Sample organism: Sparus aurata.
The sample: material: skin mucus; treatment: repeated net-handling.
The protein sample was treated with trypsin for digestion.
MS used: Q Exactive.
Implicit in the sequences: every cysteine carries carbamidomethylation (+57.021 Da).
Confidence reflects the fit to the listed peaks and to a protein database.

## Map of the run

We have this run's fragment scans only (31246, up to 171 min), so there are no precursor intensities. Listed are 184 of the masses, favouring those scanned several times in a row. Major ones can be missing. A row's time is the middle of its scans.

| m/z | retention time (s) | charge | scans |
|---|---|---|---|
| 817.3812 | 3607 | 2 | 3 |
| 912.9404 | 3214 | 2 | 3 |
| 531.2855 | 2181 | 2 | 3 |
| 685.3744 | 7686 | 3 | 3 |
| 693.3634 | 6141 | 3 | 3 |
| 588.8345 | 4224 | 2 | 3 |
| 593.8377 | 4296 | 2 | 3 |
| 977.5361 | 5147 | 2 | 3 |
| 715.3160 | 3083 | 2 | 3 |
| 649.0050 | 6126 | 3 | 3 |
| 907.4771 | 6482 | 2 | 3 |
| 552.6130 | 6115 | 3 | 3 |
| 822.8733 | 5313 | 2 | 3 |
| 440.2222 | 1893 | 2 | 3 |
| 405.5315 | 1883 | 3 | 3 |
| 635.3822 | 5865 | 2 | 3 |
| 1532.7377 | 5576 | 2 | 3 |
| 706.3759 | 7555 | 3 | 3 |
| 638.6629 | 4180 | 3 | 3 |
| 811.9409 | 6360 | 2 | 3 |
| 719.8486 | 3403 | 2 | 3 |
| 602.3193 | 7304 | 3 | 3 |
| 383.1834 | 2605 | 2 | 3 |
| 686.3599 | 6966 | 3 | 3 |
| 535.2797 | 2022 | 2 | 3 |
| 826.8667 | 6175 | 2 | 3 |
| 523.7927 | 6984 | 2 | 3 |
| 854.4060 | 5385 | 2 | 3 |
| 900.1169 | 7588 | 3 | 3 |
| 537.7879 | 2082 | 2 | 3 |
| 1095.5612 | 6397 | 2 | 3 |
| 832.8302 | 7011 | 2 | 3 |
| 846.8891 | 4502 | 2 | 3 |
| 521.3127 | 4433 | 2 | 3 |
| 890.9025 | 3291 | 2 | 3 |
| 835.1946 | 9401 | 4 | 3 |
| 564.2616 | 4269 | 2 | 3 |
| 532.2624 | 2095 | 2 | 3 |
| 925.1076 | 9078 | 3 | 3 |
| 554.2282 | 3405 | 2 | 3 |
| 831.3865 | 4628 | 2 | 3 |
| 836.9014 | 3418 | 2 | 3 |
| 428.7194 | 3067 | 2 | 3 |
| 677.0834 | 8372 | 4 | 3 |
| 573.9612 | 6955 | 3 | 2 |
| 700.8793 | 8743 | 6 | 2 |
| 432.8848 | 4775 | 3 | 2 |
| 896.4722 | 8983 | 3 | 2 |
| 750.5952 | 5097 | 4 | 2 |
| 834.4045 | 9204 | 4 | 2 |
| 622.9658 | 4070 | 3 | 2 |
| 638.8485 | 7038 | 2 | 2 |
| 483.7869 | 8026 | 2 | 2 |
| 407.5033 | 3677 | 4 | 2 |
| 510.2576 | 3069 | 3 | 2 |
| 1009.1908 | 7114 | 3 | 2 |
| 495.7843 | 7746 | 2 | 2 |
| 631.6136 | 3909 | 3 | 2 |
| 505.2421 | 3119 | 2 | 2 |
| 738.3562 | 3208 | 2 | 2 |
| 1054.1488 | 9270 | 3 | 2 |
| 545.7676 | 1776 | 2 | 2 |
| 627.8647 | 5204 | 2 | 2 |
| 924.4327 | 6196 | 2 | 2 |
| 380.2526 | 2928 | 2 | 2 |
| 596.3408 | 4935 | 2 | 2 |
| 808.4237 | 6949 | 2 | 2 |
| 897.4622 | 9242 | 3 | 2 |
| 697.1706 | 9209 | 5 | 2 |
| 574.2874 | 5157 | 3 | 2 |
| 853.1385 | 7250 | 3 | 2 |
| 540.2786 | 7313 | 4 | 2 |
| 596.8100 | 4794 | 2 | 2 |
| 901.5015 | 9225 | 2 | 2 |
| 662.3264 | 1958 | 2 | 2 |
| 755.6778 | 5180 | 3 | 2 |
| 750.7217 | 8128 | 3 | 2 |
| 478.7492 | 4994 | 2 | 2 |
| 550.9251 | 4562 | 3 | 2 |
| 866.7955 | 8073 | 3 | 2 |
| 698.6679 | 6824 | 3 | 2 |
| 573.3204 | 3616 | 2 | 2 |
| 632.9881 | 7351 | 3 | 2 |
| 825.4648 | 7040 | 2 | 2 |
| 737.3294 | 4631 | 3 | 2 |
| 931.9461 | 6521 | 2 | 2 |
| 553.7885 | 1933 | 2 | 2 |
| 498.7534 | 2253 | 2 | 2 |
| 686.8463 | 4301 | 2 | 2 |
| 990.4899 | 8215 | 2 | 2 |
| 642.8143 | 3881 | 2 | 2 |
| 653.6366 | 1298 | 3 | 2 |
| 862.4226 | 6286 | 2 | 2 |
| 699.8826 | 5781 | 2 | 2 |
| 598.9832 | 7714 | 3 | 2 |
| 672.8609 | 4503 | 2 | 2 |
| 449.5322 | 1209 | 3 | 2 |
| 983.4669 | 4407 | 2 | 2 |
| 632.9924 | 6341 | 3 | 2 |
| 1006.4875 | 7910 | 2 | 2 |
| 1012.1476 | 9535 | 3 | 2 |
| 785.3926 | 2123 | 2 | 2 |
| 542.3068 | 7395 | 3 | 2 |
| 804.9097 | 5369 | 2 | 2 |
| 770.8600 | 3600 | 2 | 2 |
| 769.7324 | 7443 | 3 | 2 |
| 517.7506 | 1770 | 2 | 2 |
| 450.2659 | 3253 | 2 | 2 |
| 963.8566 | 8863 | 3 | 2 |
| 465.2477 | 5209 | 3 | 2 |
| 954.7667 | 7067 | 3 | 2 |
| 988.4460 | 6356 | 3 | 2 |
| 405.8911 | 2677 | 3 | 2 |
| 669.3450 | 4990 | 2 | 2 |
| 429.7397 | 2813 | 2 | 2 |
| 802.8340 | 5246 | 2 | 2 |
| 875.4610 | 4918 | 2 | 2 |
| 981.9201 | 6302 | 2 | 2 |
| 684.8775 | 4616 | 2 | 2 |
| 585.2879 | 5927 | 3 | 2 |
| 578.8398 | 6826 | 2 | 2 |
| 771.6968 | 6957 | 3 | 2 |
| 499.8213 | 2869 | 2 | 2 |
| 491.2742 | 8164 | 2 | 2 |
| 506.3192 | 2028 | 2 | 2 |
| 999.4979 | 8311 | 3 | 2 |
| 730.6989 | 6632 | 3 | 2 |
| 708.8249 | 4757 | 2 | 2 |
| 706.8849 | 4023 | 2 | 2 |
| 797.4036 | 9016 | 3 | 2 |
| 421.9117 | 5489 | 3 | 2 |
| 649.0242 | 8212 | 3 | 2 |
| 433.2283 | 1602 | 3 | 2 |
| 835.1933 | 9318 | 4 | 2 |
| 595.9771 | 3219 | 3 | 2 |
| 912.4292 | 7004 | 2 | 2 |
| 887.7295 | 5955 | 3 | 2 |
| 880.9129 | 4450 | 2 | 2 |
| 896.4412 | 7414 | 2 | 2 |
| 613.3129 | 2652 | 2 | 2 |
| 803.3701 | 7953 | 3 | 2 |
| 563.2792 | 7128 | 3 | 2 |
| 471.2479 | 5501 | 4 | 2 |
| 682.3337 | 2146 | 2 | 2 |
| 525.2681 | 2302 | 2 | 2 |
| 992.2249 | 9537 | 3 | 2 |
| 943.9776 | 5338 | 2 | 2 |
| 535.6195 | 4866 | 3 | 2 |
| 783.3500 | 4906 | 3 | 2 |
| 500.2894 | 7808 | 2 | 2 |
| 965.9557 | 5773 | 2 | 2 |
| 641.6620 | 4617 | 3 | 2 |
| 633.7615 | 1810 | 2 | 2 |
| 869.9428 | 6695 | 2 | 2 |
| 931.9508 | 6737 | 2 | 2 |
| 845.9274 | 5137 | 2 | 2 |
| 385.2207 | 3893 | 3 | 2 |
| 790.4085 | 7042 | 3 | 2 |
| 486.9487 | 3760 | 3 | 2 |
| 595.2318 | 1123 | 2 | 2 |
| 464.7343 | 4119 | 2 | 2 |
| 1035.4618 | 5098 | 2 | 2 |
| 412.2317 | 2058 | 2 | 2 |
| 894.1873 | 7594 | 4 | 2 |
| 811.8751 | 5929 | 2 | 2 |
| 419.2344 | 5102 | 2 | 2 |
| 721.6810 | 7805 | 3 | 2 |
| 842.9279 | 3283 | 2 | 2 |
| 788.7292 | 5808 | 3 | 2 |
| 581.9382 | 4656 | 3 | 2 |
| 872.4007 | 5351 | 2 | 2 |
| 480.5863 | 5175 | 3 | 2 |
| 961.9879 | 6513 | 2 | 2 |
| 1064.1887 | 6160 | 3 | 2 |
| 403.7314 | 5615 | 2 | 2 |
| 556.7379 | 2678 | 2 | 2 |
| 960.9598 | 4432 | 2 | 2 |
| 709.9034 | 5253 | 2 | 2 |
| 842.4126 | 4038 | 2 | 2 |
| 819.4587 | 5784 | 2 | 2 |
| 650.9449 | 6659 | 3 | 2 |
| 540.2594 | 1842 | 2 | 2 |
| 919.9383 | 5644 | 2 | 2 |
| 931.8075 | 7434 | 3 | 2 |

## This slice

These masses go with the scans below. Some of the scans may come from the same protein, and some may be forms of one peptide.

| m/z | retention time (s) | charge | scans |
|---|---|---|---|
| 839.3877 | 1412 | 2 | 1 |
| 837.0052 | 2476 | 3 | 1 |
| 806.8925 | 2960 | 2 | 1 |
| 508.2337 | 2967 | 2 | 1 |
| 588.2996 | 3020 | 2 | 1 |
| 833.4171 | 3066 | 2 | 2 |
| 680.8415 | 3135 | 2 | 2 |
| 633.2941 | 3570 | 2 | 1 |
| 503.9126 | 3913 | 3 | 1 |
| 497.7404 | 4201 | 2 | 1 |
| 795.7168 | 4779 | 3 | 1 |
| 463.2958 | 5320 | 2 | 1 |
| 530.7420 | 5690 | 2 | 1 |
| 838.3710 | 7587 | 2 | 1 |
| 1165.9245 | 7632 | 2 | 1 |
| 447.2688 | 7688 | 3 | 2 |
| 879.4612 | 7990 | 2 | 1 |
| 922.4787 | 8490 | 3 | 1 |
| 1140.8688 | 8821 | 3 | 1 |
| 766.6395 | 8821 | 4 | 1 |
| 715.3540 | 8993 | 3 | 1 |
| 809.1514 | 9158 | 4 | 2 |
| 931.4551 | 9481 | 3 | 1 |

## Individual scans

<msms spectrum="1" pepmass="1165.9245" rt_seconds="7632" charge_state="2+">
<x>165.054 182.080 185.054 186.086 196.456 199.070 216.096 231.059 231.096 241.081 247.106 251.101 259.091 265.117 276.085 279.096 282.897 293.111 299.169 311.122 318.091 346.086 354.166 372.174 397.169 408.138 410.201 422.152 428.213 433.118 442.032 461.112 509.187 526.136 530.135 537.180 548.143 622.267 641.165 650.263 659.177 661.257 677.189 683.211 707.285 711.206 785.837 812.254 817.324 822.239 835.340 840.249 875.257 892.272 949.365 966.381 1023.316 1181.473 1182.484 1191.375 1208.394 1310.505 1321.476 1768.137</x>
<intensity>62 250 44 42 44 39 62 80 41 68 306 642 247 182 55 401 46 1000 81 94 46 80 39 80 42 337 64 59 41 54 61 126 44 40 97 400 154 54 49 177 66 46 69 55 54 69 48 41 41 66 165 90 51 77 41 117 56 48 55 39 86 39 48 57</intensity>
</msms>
ID: DYEELGQMNTESDDDDYEY (high)
From: Tubulin alpha chain (tuba5, A0A671U7Z7)
Marked peaks: y1+ = 182.080; internal GQ = 186.086; internal NT = 216.096; internal DD = 231.059; internal TE = 231.096; internal EE-H2O = 241.081; a2+ = 251.101; internal EE = 259.091; b2+ = 279.096; y2-H2O+ = 293.111; internal LGQ = 299.169; y2+ = 311.122; internal SDD = 318.091; internal DDD = 346.086; internal EEL-H2O = 354.166; internal EEL = 372.174; b3+ = 408.138; internal YEE = 422.152; internal ELGQ = 428.213; internal SDDD = 433.118; internal DDDD = 461.112; a4+ = 509.187; b4+ = 537.180; a5+ = 622.267; b5+ = 650.263; b6+ = 707.285; b7+ = 835.340; b8+ = 966.381; b10+ = 1181.473; b10+ M+1 = 1182.484; b11+ = 1310.505

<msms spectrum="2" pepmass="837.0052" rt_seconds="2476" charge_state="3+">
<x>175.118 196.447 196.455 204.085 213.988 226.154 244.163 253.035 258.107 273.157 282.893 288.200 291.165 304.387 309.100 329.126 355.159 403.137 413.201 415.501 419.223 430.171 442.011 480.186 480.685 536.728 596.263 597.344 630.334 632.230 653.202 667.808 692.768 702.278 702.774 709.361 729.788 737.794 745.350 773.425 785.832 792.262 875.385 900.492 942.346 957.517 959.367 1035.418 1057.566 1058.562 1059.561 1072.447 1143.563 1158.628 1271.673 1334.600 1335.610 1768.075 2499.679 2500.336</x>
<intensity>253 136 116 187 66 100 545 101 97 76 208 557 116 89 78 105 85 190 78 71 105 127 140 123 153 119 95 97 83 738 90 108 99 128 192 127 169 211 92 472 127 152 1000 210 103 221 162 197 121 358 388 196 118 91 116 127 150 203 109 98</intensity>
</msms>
ID: CPANSHYELCGNACPATCSDPK (fairly high)
From: Fc gamma binding protein (FCGBP, A0A671TVG4)
Marked peaks: y2-H2O+ = 226.154; y2+ = 244.163; b3+ = 329.126; internal CGNA = 403.137; internal HYE = 430.171; b8++ = 480.186; b9++ = 536.728; internal PATCSD = 632.230; b12++ = 702.278; b12++ M+1 = 702.774; b13++ = 737.794; y8+ = 875.385; b8-NH3+ = 942.346; b8+ = 959.367; y9+ = 1035.418; b9+ = 1072.447
Another precursor seems to contribute: GAEAANVTGPGGVAVQGSK [z=2] - b3+ = 258.107; y3+ = 291.165; y4+ = 419.223; y12+ = 1057.566

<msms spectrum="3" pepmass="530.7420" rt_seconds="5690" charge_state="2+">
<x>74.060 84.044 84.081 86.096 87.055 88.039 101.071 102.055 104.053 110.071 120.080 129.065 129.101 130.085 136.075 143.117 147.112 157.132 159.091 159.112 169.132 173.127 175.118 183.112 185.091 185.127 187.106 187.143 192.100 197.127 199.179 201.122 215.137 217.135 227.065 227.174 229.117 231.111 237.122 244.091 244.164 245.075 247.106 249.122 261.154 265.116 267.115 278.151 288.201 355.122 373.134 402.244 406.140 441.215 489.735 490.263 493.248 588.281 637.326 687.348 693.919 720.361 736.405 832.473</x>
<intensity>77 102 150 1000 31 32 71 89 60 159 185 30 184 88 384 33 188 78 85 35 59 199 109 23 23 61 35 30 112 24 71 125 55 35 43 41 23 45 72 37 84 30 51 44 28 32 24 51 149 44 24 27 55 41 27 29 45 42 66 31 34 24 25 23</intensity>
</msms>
ID: EFM[Oxidation]FSDLR (fairly high)
From: Coactosin-like protein (COTL1, A0A671UQZ4)
Marked peaks: immonium E-H2O = 84.044; immonium L/I = 86.096; immonium D = 88.039; a1+ = 102.055; immonium M = 104.053; immonium F = 120.080; y1+ = 175.118; y4-NH3++ = 237.122; a2+ = 249.122; y2+ = 288.201; b3-H2O+ = 406.140; y4+ = 490.263; y5+ = 637.326

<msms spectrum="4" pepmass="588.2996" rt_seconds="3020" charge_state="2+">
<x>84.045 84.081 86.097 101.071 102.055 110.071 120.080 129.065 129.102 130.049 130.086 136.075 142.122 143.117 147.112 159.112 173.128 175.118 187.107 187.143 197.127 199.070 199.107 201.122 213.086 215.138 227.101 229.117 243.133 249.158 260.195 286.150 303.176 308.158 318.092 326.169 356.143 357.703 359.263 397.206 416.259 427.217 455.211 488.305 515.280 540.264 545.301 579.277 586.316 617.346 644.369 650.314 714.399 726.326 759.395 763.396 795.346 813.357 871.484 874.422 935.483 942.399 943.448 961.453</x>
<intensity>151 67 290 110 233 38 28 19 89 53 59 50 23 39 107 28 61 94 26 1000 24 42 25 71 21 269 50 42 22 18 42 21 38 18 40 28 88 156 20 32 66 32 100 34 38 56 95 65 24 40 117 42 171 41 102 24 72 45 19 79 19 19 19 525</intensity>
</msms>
ID: TLSDDVEIQR (high)
From: Anterior gradient 2 (AGR2, A0A671U4C8)
Marked peaks: immonium E-H2O = 84.045; immonium L/I = 86.097; immonium Q = 101.071; immonium E = 102.055; internal LS-CO = 173.128; y1+ = 175.118; a2+ = 187.143; b2-H2O+ = 197.127; internal LS = 201.122; b2+ = 215.138; internal VE = 229.117; internal EI = 243.133; y2-NH3+ = 286.150; y2+ = 303.176; internal SDD = 318.092; y3+ = 416.259; y4+ = 545.301; y5+ = 644.369; y6+ = 759.395; y7+ = 874.422; y8-H2O+ = 943.448; y8+ = 961.453

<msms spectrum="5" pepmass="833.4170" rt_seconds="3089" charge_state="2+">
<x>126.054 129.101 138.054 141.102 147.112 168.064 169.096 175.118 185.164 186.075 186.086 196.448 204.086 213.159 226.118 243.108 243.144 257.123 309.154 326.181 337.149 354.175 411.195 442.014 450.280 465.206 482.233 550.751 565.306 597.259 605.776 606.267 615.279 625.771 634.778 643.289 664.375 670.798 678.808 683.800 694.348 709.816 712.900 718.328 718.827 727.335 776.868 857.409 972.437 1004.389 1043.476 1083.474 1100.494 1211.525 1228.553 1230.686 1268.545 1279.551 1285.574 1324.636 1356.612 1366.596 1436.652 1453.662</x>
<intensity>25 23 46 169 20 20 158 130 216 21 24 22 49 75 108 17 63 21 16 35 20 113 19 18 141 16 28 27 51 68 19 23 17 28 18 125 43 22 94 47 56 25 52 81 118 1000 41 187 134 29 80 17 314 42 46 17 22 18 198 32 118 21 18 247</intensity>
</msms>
ID: IVPAGQGADYEDFKR (high)
From: Coactosin-like protein (COTL1, A0A671UQZ4)
Marked peaks: internal PA-CO = 141.102; internal PA = 169.096; y1+ = 175.118; a2+ = 185.164; internal GQ = 186.086; b2+ = 213.159; internal PAG = 226.118; internal GQG = 243.108; internal AGQ = 257.123; internal PAGQ = 354.175; internal PAGQG = 411.195; y3+ = 450.280; internal PAGQGA = 482.233; y9++ = 550.751; y4+ = 565.306; y10-H2O++ = 605.776; y10-NH3++ = 606.267; y11-NH3++ = 634.778; y11++ = 643.289; y12++ = 678.808; y5+ = 694.348; y13-H2O++ = 718.328; y13-NH3++ = 718.827; y13++ = 727.335; y14++ = 776.868; y6+ = 857.409; y7+ = 972.437; y8+ = 1043.476; y9-NH3+ = 1083.474; y9+ = 1100.494; y10-NH3+ = 1211.525; y10+ = 1228.553; y11-NH3+ = 1268.545; y11+ = 1285.574; y12+ = 1356.612; y13+ = 1453.662

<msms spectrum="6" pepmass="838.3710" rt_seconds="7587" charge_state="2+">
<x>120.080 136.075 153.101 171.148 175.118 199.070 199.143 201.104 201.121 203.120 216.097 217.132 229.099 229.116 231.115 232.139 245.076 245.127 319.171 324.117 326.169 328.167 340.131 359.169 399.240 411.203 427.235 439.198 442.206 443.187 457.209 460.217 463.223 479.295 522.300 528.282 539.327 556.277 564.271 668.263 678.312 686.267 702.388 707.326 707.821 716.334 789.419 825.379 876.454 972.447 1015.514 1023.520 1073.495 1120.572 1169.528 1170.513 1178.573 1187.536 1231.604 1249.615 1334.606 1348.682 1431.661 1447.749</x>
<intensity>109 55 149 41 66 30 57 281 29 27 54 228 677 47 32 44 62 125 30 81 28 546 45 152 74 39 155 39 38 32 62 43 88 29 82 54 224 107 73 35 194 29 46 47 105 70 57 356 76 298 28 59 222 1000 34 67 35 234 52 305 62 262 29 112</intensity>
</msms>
ID: EDPFNTFFNTGSSGR (high)
From: Tubulin alpha chain (tuba5, A0A671U7Z7)
Marked peaks: immonium F = 120.080; y1+ = 175.118; y2+ = 232.139; b2+ = 245.076; y3+ = 319.171; b3-H2O+ = 324.117; internal PFN = 359.169; internal PFNT = 460.217; y5+ = 463.223; y6+ = 564.271; y7+ = 678.312; b6-H2O+ = 686.267; y13-H2O++ = 707.326; y13-NH3++ = 707.821; y13++ = 716.334; y8+ = 825.379; y9+ = 972.447; y10+ = 1073.495; y11-H2O+ = 1169.528; y11-NH3+ = 1170.513; y11+ = 1187.536; y12+ = 1334.606; y13+ = 1431.661

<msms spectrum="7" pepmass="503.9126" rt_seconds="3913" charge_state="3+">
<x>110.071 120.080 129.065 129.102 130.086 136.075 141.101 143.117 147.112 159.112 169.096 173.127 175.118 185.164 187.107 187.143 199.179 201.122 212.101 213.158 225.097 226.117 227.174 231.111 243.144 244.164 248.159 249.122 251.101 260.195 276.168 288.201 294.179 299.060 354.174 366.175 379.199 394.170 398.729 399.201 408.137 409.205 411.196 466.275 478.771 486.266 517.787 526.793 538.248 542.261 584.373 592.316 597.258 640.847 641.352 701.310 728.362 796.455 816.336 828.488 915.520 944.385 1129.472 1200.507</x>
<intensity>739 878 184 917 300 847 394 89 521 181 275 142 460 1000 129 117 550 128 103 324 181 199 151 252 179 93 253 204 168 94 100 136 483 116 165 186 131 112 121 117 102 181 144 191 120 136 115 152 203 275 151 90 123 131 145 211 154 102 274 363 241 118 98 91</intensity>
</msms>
Against scan 5, this peptide measures about 156.10 Da lighter. Shared peaks include scan 5's b2+. Shifted by that mass: that scan's y3+ to 294.179 (y2+ here), y4+ to 409.205 (y3+ here), y5+ to 538.248 (y4+ here), y6+ to 701.310 (y5+ here), y7+ to 816.336 (y6+ here).
ID: IVPAGQGADYEDFK (high)
From: Coactosin-like protein (COTL1, A0A671UQZ4)
Marked peaks: immonium F = 120.080; y1-H2O+ = 129.102; y1-NH3+ = 130.086; immonium Y = 136.075; y1+ = 147.112; a2+ = 185.164; b2+ = 213.158; internal PAG = 226.117; y2-H2O+ = 276.168; y2+ = 294.179; internal PAGQ = 354.174; internal DYE = 408.137; y3+ = 409.205; internal PAGQG = 411.196; y4+ = 538.248; y5+ = 701.310; y6+ = 816.336; y8+ = 944.385; y10+ = 1129.472; y11+ = 1200.507

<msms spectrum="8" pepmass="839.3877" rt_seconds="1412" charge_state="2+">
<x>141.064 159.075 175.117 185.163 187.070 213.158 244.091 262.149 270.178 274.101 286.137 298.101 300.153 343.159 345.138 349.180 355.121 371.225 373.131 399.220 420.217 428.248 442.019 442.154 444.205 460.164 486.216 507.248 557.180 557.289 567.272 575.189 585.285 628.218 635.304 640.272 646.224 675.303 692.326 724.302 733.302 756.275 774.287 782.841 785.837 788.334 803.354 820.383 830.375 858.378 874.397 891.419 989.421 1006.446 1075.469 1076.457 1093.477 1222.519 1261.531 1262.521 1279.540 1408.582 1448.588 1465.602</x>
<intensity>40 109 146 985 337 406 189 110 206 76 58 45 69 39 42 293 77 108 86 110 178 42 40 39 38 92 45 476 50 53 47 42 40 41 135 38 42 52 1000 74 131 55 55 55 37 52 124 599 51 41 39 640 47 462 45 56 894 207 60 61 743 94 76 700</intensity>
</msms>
ID: LVGEGESDAQGQSASSR (high)
From: Prefoldin subunit 2 (PFDN2, A0A671VI89)
Marked peaks: internal SA-H2O = 141.064; internal SA = 159.075; y1+ = 175.117; a2+ = 185.163; internal GE = 187.070; b2+ = 213.158; internal GEG = 244.091; y2+ = 262.149; b3+ = 270.178; internal GES = 274.101; internal VGE = 286.137; internal VGEG = 343.159; y3+ = 349.180; a4+ = 371.225; internal GEGE = 373.131; b4+ = 399.220; y4+ = 420.217; y5+ = 507.248; a6+ = 557.289; b6-H2O+ = 567.272; b6+ = 585.285; y6+ = 635.304; y13++ = 640.272; y7-NH3+ = 675.303; y7+ = 692.326; y15-H2O++ = 724.302; y15++ = 733.302; y16++ = 782.841; y8-NH3+ = 803.354; y8+ = 820.383; parent-H2O++ = 830.375; b9+ = 858.378; y9-NH3+ = 874.397; y9+ = 891.419; y10-NH3+ = 989.421; y10+ = 1006.446; y11-H2O+ = 1075.469; y11-NH3+ = 1076.457; y11+ = 1093.477; y12+ = 1222.519; y13-H2O+ = 1261.531; y13-NH3+ = 1262.521; y13+ = 1279.540; y14+ = 1408.582; y15-NH3+ = 1448.588; y15+ = 1465.602

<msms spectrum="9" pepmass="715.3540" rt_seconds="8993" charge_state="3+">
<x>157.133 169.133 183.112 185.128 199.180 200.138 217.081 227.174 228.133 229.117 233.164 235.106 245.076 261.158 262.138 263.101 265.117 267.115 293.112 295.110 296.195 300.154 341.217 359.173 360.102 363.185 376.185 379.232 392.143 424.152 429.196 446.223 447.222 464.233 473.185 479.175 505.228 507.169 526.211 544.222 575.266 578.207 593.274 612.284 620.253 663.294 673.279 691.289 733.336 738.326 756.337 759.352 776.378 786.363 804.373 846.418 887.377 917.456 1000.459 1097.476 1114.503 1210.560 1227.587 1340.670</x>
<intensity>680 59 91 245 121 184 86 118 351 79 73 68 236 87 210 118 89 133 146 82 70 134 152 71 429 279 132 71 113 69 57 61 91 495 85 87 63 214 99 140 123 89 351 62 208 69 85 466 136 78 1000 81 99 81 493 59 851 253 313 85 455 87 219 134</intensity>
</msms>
ID: ALDEDFIILNLMYETTDK (high)
From: Anterior gradient 2 (AGR2, A0A671U4C8)
Marked peaks: a2+ = 157.133; b2+ = 185.128; internal II-CO = 199.180; internal LN-CO = 200.138; internal TD = 217.081; internal II = 227.174; internal LN = 228.133; internal LD = 229.117; internal FI-CO = 233.164; internal DF-CO = 235.106; internal DE = 245.076; internal FI = 261.158; y2+ = 262.138; internal DF = 263.101; internal YE-CO = 265.117; internal MY-CO = 267.115; internal YE = 293.112; internal MY = 295.110; b3+ = 300.154; internal ILN = 341.217; internal NLM = 359.173; internal DED = 360.102; y3+ = 363.185; internal DFI = 376.185; internal EDF = 392.143; internal MYE = 424.152; b4+ = 429.196; y4-H2O+ = 446.223; y4+ = 464.233; internal LDED = 473.185; internal EDFI = 505.228; internal DEDF = 507.169; b5-H2O+ = 526.211; b5+ = 544.222; y5-H2O+ = 575.266; y5+ = 593.274; a6+ = 663.294; b6-H2O+ = 673.279; b6+ = 691.289; y6-H2O+ = 738.326; y6+ = 756.337; a7+ = 776.378; b7-H2O+ = 786.363; b7+ = 804.373; y7+ = 887.377; b8+ = 917.456; y8+ = 1000.459; y9-NH3+ = 1097.476; y9+ = 1114.503; y10-NH3+ = 1210.560; y10+ = 1227.587; y11+ = 1340.670

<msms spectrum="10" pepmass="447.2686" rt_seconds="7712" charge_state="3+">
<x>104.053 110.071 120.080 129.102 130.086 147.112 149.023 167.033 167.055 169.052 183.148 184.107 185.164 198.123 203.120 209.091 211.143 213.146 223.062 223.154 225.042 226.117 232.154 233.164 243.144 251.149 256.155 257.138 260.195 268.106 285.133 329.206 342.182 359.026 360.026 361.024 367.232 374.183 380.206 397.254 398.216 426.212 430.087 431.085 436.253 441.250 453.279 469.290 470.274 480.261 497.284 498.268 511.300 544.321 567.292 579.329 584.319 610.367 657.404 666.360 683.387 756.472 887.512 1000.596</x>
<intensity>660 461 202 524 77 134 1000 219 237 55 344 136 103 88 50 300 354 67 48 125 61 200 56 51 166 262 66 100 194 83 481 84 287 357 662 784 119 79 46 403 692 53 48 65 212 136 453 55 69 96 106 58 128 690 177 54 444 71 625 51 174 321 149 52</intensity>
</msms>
ID: NKPLMVIFHLK (high)
From: Anterior gradient 2 (AGR2, A0A671U4C8)
Marked peaks: immonium M = 104.053; immonium H = 110.071; immonium F = 120.080; y1-H2O+ = 129.102; y1-NH3+ = 130.086; y1+ = 147.112; internal PL-CO = 183.148; internal PL = 211.143; internal HL-CO = 223.154; b2-NH3+ = 226.117; b2+ = 243.144; internal HL = 251.149; internal FH-CO = 257.138; y2+ = 260.195; internal FH = 285.133; y5++ = 329.206; internal PLM = 342.182; y3+ = 397.254; internal IFH = 398.216; b4-NH3+ = 436.253; internal PLMV = 441.250; b4+ = 453.279; internal KPLM = 470.274; internal VIFH = 497.284; internal IFHL = 511.300; y4+ = 544.321; b5-NH3+ = 567.292; b5+ = 584.319; y5+ = 657.404; b6-NH3+ = 666.360; b6+ = 683.387; y6+ = 756.472; y7+ = 887.512; y8+ = 1000.596

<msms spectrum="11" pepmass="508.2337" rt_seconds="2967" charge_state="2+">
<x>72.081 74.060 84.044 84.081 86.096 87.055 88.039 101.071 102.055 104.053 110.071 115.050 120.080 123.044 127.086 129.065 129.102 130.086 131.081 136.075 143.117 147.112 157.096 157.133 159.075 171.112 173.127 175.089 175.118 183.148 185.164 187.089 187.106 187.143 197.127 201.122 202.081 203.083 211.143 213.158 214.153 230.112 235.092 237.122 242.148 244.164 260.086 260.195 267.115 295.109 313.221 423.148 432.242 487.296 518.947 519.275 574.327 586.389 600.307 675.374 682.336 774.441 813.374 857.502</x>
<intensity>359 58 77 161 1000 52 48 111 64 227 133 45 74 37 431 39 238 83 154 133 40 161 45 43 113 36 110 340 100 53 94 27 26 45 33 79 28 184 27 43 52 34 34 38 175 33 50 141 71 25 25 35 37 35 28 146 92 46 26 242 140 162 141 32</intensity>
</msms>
ID: AMMYSGDLK (high)
From: Inosine-5'-monophosphate dehydrogenase (IMPDH2, A0A671YW46)
Marked peaks: immonium K-NH3 = 84.081; immonium L/I = 86.096; immonium D = 88.039; immonium M = 104.053; y1-H2O+ = 129.102; y1-NH3+ = 130.086; immonium Y = 136.075; y1+ = 147.112; a2+ = 175.089; b2+ = 203.083; internal SGD = 260.086; y2+ = 260.195; internal YSGD = 423.148; y4+ = 432.242; y5+ = 519.275; y6+ = 682.336; y7+ = 813.374

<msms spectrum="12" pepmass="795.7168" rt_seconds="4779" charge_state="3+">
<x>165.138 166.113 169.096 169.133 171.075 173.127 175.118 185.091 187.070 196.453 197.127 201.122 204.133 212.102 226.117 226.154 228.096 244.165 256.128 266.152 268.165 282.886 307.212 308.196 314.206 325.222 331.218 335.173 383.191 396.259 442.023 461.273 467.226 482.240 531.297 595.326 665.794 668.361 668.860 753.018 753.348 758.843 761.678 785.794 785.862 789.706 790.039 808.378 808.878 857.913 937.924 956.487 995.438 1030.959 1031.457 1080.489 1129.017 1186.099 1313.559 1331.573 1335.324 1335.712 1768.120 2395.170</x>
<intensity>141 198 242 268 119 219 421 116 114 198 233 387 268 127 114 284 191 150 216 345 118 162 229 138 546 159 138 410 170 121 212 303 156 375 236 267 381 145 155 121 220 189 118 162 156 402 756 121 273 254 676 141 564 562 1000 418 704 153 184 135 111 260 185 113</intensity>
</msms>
ID: KPVADCVVSVPCYYTDAERR (high)
From: Heat shock protein 4b (HSPA4, A0A671WZR4)
Marked peaks: y2++ = 166.113; internal PV-CO = 169.133; y1+ = 175.118; internal AD = 187.070; internal PV = 197.127; b2+ = 226.154; y4++ = 266.152; internal PVA = 268.165; b3-H2O+ = 307.212; b3-NH3+ = 308.196; b3+ = 325.222; y2+ = 331.218; internal PVAD = 383.191; b4+ = 396.259; y4+ = 531.297; y10++ = 665.794; y19+++ = 753.018; y19+++ M+1 = 753.348; y12++ = 758.843; parent-H2O+++ = 789.706; parent-NH3+++ = 790.039; y13++ = 808.378; y14++ = 857.913; y15++ = 937.924; b9+ = 956.487; y16++ = 995.438; y17++ = 1030.959; y17++ M+1 = 1031.457; y18++ = 1080.489; y19++ = 1129.017; y10-NH3+ = 1313.559

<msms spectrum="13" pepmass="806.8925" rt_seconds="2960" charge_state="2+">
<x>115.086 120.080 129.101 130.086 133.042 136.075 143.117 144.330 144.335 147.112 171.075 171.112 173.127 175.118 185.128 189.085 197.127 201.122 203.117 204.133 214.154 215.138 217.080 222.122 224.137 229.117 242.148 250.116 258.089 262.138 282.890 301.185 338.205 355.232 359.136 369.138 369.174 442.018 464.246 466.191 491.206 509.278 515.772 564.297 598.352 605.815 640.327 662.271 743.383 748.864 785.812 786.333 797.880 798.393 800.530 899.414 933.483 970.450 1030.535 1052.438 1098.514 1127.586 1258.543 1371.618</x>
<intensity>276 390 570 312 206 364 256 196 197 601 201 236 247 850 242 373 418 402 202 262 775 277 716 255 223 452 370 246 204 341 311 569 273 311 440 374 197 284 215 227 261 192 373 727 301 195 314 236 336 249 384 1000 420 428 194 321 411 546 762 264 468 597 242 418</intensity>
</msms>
ID: QLLCGAAIGTHNDDK (high)
From: Inosine-5'-monophosphate dehydrogenase (IMPDH2, A0A671YW46)
Marked peaks: y1-H2O+ = 129.101; y1-NH3+ = 130.086; immonium C(cam) = 133.042; y1+ = 147.112; a2+ = 214.154; b2-H2O+ = 224.137; b2+ = 242.148; y2+ = 262.138; b3-NH3+ = 338.205; b3+ = 355.232; y4+ = 491.206; y7+ = 786.333; parent-H2O++ = 797.880; y8+ = 899.414; y9+ = 970.450; y11+ = 1098.514; y12+ = 1258.543; y13+ = 1371.618

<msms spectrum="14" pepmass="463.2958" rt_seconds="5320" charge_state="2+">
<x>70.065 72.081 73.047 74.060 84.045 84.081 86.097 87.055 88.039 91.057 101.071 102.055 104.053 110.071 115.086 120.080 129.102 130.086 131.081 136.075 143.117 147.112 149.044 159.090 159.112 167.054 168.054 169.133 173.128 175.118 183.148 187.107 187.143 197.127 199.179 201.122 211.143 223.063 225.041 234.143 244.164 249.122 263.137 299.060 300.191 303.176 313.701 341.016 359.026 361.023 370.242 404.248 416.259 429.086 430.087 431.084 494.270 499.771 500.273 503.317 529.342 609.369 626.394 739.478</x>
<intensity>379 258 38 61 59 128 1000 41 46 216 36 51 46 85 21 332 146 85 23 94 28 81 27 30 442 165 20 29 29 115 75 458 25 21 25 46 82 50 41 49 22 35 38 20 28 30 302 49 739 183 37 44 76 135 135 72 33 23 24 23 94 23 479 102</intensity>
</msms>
ID: SVLPLLQR (high)
From: glycogenin glucosyltransferase (gyg1a, A0A671VJP0)
Marked peaks: immonium P = 70.065; immonium V = 72.081; immonium Q-NH3 = 84.045; immonium L/I = 86.097; immonium Q = 101.071; a2+ = 159.112; y1+ = 175.118; internal LP-CO = 183.148; b2+ = 187.107; internal LP = 211.143; b3+ = 300.191; y2+ = 303.176; y5++ = 313.701; y6++ = 370.242; y3+ = 416.259; y4+ = 529.342; y5-NH3+ = 609.369; y5+ = 626.394; y6+ = 739.478

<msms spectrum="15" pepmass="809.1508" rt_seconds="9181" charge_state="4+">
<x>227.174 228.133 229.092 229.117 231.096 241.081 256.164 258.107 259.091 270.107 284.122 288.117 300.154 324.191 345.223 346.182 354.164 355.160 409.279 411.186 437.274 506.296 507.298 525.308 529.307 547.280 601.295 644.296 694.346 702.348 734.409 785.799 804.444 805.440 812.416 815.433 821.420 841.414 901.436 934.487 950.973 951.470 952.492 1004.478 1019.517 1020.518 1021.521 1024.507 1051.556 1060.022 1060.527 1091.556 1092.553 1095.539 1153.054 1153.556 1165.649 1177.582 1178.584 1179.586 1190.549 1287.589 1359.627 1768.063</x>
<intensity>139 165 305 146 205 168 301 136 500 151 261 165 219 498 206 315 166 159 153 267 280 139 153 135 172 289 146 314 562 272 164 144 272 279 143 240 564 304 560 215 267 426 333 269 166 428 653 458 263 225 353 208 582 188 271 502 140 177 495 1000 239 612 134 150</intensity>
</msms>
ID: ALALGASTVMMGSLLAATSEAPGEYFFSDGIR (fairly high)
From: Inosine-5'-monophosphate dehydrogenase (IMPDH2, A0A671YW46)
Marked peaks: b3+ = 256.164; y3+ = 345.223; y5+ = 547.280; y11++ = 644.296; y6+ = 694.346; y7+ = 841.414; y8+ = 1004.478; y10+ = 1190.549; y11+ = 1287.589
Another precursor seems to contribute: EELGIEGTVDAAFVCPNEHIVHIIQDGNR [z=4] - b2+ = 259.091; y3+ = 346.182; y6+ = 702.348; y7+ = 815.433; y8+ = 952.492; y9+ = 1051.556

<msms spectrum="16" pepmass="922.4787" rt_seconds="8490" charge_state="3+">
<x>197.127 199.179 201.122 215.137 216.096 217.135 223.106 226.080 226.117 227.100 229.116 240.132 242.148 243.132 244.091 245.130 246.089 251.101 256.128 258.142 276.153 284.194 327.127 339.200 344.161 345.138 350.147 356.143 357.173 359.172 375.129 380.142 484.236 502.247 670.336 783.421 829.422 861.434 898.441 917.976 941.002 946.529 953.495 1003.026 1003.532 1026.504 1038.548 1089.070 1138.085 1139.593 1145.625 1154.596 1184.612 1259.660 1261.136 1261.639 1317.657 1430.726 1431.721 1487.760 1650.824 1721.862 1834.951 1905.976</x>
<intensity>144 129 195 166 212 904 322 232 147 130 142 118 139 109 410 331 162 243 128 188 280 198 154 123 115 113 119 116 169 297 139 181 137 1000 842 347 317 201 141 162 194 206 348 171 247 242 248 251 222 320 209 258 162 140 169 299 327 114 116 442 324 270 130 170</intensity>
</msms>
ID: LMNETTAVALAYGIYKQDLPAPEEK (fairly high)
From: Heat shock protein 4b (HSPA4, A0A671WZR4)
Marked peaks: internal DL-CO = 201.122; internal NE-CO = 216.096; a2+ = 217.135; internal NE-H2O = 226.080; internal PE = 227.100; internal DL = 229.116; internal AVA = 242.148; internal NE = 244.091; b2+ = 245.130; internal MN = 246.089; y2-H2O+ = 258.142; y2+ = 276.153; internal VAL = 284.194; internal NET-H2O = 327.127; internal NET = 345.138; internal PEE = 356.143; internal QDL = 357.173; b3+ = 359.172; internal MNE = 375.129; y4-H2O+ = 484.236; y4+ = 502.247; y6+ = 670.336; y7+ = 783.421; y15++ = 861.434; y8+ = 898.441; y16++ = 917.976; y17++ = 953.495; y18++ = 1003.026; y18++ M+1 = 1003.532; y9+ = 1026.504; y19++ = 1038.548; y20++ = 1089.070; y21++ = 1139.593; y10+ = 1154.596; y23++ = 1261.136; y23++ M+1 = 1261.639; y11+ = 1317.657; y13+ = 1487.760; y14+ = 1650.824; y15+ = 1721.862; y16+ = 1834.951; y17+ = 1905.976

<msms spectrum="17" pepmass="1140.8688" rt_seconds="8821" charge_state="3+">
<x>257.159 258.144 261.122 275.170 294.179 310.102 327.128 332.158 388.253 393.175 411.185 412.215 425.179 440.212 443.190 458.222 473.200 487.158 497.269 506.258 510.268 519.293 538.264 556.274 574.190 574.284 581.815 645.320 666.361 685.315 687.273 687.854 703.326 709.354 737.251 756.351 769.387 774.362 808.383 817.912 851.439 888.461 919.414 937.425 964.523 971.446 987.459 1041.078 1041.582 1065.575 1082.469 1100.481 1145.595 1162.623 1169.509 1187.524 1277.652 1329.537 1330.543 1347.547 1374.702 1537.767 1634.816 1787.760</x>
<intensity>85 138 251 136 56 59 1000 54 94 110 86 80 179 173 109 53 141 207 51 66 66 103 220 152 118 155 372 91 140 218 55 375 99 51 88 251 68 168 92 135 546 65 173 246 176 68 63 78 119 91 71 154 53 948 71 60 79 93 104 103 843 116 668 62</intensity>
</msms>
ID: EPFSLEAYYSCPNDLPYPDPTIGQFMIQK (high)
From: Heat shock protein 4b (HSPA4, A0A671WZR4)
Marked peaks: y2-H2O+ = 257.159; y2-NH3+ = 258.144; internal PY = 261.122; y2+ = 275.170; internal PND = 327.128; internal PFS = 332.158; y3+ = 388.253; internal PDPT = 411.185; internal PNDL = 440.212; b4-H2O+ = 443.190; internal PYPD = 473.200; internal CPND = 487.158; internal PTIGQ = 497.269; y4+ = 519.293; b5-H2O+ = 556.274; internal YYSC = 574.190; b5+ = 574.284; y10++ = 581.815; internal PFSLEA = 645.320; y5+ = 666.361; b6-H2O+ = 685.315; y12++ = 687.854; b6+ = 703.326; b7-H2O+ = 756.351; y13++ = 769.387; b7+ = 774.362; y14++ = 817.912; y7+ = 851.439; b8-H2O+ = 919.414; b8+ = 937.425; y8+ = 964.523; y9+ = 1065.575; b9-H2O+ = 1082.469; b9+ = 1100.481; y10-NH3+ = 1145.595; y10+ = 1162.623; b10-H2O+ = 1169.509; b10+ = 1187.524; y11+ = 1277.652; b11-H2O+ = 1329.537; b11-H2O+ M+1 = 1330.543; b11+ = 1347.547; y12+ = 1374.702; y13+ = 1537.767; y14+ = 1634.816

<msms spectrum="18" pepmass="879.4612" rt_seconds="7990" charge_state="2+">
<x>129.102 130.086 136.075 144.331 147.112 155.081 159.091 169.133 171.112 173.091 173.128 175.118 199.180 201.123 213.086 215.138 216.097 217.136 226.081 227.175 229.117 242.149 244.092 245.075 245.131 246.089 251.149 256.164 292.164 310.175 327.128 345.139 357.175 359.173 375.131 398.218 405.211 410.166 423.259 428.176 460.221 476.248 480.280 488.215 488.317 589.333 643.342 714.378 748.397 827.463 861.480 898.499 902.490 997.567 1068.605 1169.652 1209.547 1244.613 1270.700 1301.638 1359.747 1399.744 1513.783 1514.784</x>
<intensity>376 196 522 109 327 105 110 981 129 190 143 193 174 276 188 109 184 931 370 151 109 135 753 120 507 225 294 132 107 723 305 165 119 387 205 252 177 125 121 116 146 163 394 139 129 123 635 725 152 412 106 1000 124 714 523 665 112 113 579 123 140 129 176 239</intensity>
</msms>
Against scan 16, this peptide measures about 1007.51 Da lighter. Shared peaks include scan 16's b2+ and b3+. Moved by the same mass: scan 16's y16+ to 827.463 (y7+ here).
ID: LMNETTAVALAYGIYK (high)
From: Heat shock protein 4b (HSPA4, A0A671WZR4)
Marked peaks: y1-H2O+ = 129.102; y1-NH3+ = 130.086; immonium Y = 136.075; y1+ = 147.112; internal TA-H2O = 155.081; internal AV = 171.112; internal TA = 173.091; internal NE-CO = 216.097; a2+ = 217.136; internal NE-H2O = 226.081; internal AVA = 242.149; internal NE = 244.092; b2+ = 245.131; internal MN = 246.089; internal ALA = 256.164; y2-H2O+ = 292.164; y2+ = 310.175; internal NET-H2O = 327.128; internal NET = 345.139; b3+ = 359.173; internal MNE = 375.131; internal LAYG = 405.211; y3+ = 423.259; a4+ = 460.221; y4+ = 480.280; b4+ = 488.215; y5+ = 643.342; y6+ = 714.378; y14-H2O++ = 748.397; y7+ = 827.463; y8+ = 898.499; y9+ = 997.567; y10+ = 1068.605; y11+ = 1169.652; y12+ = 1270.700; y13+ = 1399.744; y14+ = 1513.783; y14+ M+1 = 1514.784

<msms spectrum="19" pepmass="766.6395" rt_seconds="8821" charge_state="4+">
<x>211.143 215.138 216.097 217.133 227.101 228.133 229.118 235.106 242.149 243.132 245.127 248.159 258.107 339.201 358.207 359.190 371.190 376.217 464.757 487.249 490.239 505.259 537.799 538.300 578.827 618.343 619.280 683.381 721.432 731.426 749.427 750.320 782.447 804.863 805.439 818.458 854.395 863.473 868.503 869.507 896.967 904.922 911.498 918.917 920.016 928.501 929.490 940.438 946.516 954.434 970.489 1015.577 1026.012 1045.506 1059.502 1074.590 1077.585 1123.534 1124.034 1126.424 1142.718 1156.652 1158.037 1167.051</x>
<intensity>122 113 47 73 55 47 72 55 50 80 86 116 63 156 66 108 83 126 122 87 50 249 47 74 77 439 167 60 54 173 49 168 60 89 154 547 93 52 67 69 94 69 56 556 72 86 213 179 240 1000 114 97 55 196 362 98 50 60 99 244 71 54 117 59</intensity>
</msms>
ID: GRFEEMCTDVLNRVEAPLQSLLEQTK (high)
From: Heat shock protein 4b (HSPA4, A0A671WZR4)
Marked peaks: internal PL = 211.143; internal LE-CO = 215.138; internal QS = 216.097; internal LN = 228.133; internal VE = 229.118; internal LQ = 242.149; internal LE = 243.132; y2+ = 248.159; internal EQ = 258.107; internal PLQ = 339.201; y3-H2O+ = 358.207; y3-NH3+ = 359.190; internal LEQ = 371.190; y3+ = 376.217; y8-H2O++ = 464.757; y4-H2O+ = 487.249; b4+ = 490.239; y4+ = 505.259; y10++ = 578.827; y5+ = 618.343; b5+ = 619.280; y6+ = 731.426; b6+ = 750.320; b13++ = 804.863; y7+ = 818.458; b14++ = 854.395; y15++ = 863.473; y16-NH3++ = 911.498; b15++ = 918.917; y16++ = 920.016; y8-H2O+ = 928.501; y8-NH3+ = 929.490; y8+ = 946.516; b16++ = 954.434; b18++ = 1059.502; y19++ = 1077.585; b19++ = 1123.534; b19++ M+1 = 1124.034; b9+ = 1126.424; y10+ = 1156.652; b20-H2O++ = 1158.037; b20++ = 1167.051

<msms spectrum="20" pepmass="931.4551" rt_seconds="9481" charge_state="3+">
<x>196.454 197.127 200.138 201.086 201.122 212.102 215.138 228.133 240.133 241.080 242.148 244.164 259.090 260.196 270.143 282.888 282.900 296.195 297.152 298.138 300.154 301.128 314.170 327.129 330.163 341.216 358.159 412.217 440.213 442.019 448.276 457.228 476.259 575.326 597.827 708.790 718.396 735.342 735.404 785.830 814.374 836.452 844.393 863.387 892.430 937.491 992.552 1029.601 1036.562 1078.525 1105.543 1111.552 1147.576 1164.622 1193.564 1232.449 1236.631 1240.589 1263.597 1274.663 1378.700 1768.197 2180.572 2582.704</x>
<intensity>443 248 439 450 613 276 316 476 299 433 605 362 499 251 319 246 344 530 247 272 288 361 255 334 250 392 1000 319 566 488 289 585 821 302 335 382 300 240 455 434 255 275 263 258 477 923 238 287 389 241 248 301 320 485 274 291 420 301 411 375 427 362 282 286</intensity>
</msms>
ID: EAMFDCYDTVLAVLQVTTGVMSTLK (fairly high)
From: Argininosuccinate lyase (ASL, A0A671W5Y1)
Marked peaks: b2+ = 201.086; y2+ = 260.196; y4+ = 448.276; y7+ = 735.404; y8+ = 836.452; y9+ = 937.491; y10+ = 1036.562; y11+ = 1164.622; b10+ = 1232.449

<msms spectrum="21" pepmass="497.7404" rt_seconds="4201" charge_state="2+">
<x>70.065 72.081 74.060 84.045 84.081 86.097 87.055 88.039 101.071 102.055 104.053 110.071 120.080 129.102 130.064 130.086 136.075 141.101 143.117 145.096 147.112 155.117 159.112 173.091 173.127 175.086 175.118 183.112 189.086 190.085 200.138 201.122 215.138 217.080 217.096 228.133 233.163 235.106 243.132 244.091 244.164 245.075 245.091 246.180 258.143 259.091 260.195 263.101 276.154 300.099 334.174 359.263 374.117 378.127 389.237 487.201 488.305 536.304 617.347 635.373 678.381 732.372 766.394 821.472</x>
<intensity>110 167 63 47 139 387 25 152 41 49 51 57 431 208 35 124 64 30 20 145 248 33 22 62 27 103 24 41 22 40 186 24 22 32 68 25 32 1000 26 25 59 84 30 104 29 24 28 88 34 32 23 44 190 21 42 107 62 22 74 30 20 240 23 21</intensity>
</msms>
ID: DFDEELVK (high)
From: Heat shock protein 4b (HSPA4, A0A671WZR4)
Marked peaks: immonium V = 72.081; immonium E-H2O = 84.045; immonium K-NH3 = 84.081; immonium L/I = 86.097; a1+ = 88.039; immonium E = 102.055; immonium F = 120.080; y1-H2O+ = 129.102; y1-NH3+ = 130.086; y1+ = 147.112; internal EL-CO = 215.138; internal DE-CO = 217.080; a2+ = 235.106; internal EL = 243.132; internal DE = 245.075; b2-H2O+ = 245.091; y2+ = 246.180; internal EE = 259.091; b2+ = 263.101; y3+ = 359.263; internal DEE = 374.117; b3+ = 378.127; internal DEEL = 487.201; y4+ = 488.305; y5+ = 617.347; y6+ = 732.372

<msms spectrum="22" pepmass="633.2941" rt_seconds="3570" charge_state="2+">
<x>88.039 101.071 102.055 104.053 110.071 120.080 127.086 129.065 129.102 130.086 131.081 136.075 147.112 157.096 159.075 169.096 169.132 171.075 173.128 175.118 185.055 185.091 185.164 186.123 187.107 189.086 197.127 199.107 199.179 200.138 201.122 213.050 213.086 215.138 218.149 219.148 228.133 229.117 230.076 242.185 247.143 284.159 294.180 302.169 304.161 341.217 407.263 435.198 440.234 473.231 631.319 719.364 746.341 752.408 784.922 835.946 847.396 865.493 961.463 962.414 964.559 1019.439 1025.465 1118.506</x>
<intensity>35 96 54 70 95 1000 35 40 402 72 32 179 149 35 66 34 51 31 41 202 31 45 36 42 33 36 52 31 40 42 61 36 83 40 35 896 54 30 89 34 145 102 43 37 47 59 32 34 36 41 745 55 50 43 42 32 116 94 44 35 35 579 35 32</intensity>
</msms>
ID: FVGDTDPVMER (high)
From: Argininosuccinate lyase (ASL, A0A671W5Y1)
Marked peaks: immonium D = 88.039; immonium E = 102.055; immonium M = 104.053; immonium F = 120.080; internal VG-CO = 129.102; internal VG = 157.096; internal PV-CO = 169.132; y1+ = 175.118; internal DP-CO = 185.091; internal PV = 197.127; internal DP = 213.086; a2+ = 219.148; b2+ = 247.143; b3+ = 304.161; y3+ = 435.198; y5+ = 631.319; y6+ = 746.341; y7+ = 847.396; b9+ = 962.414; y9+ = 1019.439; y10+ = 1118.506

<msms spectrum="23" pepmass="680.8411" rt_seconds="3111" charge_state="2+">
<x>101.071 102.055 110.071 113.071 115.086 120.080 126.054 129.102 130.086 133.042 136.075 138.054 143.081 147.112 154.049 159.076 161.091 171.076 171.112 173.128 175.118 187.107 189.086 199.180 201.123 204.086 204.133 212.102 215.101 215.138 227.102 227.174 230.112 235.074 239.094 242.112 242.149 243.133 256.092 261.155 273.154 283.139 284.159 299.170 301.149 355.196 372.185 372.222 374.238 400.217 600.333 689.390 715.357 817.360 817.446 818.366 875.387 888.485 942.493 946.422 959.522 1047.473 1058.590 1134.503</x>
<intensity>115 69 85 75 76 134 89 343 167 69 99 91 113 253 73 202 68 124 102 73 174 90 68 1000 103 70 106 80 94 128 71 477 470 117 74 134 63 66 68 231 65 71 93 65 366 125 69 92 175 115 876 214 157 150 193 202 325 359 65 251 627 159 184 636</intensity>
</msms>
ID: ILSTACDPELGGK (high)
From: Heat shock protein 4b (HSPA4, A0A671WZR4)
Marked peaks: immonium E = 102.055; y1-H2O+ = 129.102; y1-NH3+ = 130.086; immonium C(cam) = 133.042; y1+ = 147.112; internal ST-CO = 161.091; internal ST-H2O = 171.076; internal LG = 171.112; internal LS-CO = 173.128; y2-NH3+ = 187.107; internal ST = 189.086; a2+ = 199.180; internal LS = 201.123; y2+ = 204.133; internal EL-CO = 215.138; internal PE = 227.102; b2+ = 227.174; internal EL = 243.133; y3+ = 261.155; y4+ = 374.238; y6+ = 600.333; y7+ = 715.357; y8+ = 875.387; y9+ = 946.422; y10+ = 1047.473; y11+ = 1134.503
Another precursor seems to contribute: TGAAVAAQSSILNR [z=2] - b2+ = 159.076; y1+ = 175.118; b3+ = 230.112; b4+ = 301.149; b5+ = 400.217; y6+ = 689.390; y7+ = 817.446; y8+ = 888.485; y9+ = 959.522; y10+ = 1058.590

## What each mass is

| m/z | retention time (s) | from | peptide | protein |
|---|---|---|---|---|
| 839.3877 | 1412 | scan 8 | LVGEGESDAQGQSASSR | PFDN2 |
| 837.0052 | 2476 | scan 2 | CPANSHYELCGNACPATCSDPK | FCGBP |
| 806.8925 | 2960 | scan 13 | QLLCGAAIGTHNDDK | IMPDH2 |
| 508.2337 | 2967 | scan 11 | AMMYSGDLK | IMPDH2 |
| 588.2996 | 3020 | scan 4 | TLSDDVEIQR | AGR2 |
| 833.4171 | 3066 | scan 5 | IVPAGQGADYEDFKR | COTL1 |
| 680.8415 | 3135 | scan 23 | ILSTACDPELGGK | HSPA4 |
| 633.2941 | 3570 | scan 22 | FVGDTDPVMER | ASL |
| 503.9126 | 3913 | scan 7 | IVPAGQGADYEDFK | COTL1 |
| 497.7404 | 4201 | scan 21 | DFDEELVK | HSPA4 |
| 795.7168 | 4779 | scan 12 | KPVADCVVSVPCYYTDAERR | HSPA4 |
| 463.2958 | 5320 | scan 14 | SVLPLLQR | gyg1a |
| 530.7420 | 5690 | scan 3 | EFM[Oxidation]FSDLR | COTL1 |
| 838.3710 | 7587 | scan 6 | EDPFNTFFNTGSSGR | tuba5 |
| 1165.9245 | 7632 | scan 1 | DYEELGQMNTESDDDDYEY | tuba5 |
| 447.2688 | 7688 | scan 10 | NKPLMVIFHLK | AGR2 |
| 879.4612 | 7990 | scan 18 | LMNETTAVALAYGIYK | HSPA4 |
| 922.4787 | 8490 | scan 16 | LMNETTAVALAYGIYKQDLPAPEEK | HSPA4 |
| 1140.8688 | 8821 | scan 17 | EPFSLEAYYSCPNDLPYPDPTIGQFMIQK | HSPA4 |
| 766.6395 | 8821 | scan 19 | GRFEEMCTDVLNRVEAPLQSLLEQTK | HSPA4 |
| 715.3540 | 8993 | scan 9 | ALDEDFIILNLMYETTDK | AGR2 |
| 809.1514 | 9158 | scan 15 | ALALGASTVMMGSLLAATSEAPGEYFFSDGIR | IMPDH2 |
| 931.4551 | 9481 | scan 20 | EAMFDCYDTVLAVLQVTTGVMSTLK | ASL |

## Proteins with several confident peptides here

- Scans 1 and 6: 2 peptides of Tubulin alpha chain (tuba5, A0A671U7Z7). These scans cover residues 47-61 and 432-450 of its 450 residues.
- Scans 3, 5 and 7: 3 peptides of Coactosin-like protein (COTL1, A0A671UQZ4). These scans cover residues 36-50 and 111-118 of its 142 residues.
- Scans 4, 9 and 10: 3 peptides of Anterior gradient 2 (AGR2, A0A671U4C8). These scans cover residues 82-92 and 103-130 of its 189 residues.
- Scans 11, 13 and 15: 3 peptides of Inosine-5'-monophosphate dehydrogenase (IMPDH2, A0A671YW46). These scans cover residues 272-286, 405-436 and 510-518 of its 543 residues.
- Scans 12, 16, 17, 18, 19, 21 and 23: 7 peptides of Heat shock protein 4b (HSPA4, A0A671WZR4). These scans cover residues 135-154, 170-194, 222-242, 304-329 and 438-466 of its 849 residues.
- Scans 20 and 22: 2 peptides of Argininosuccinate lyase (ASL, A0A671W5Y1). These scans cover residues 78-88 and 395-419 of its 529 residues.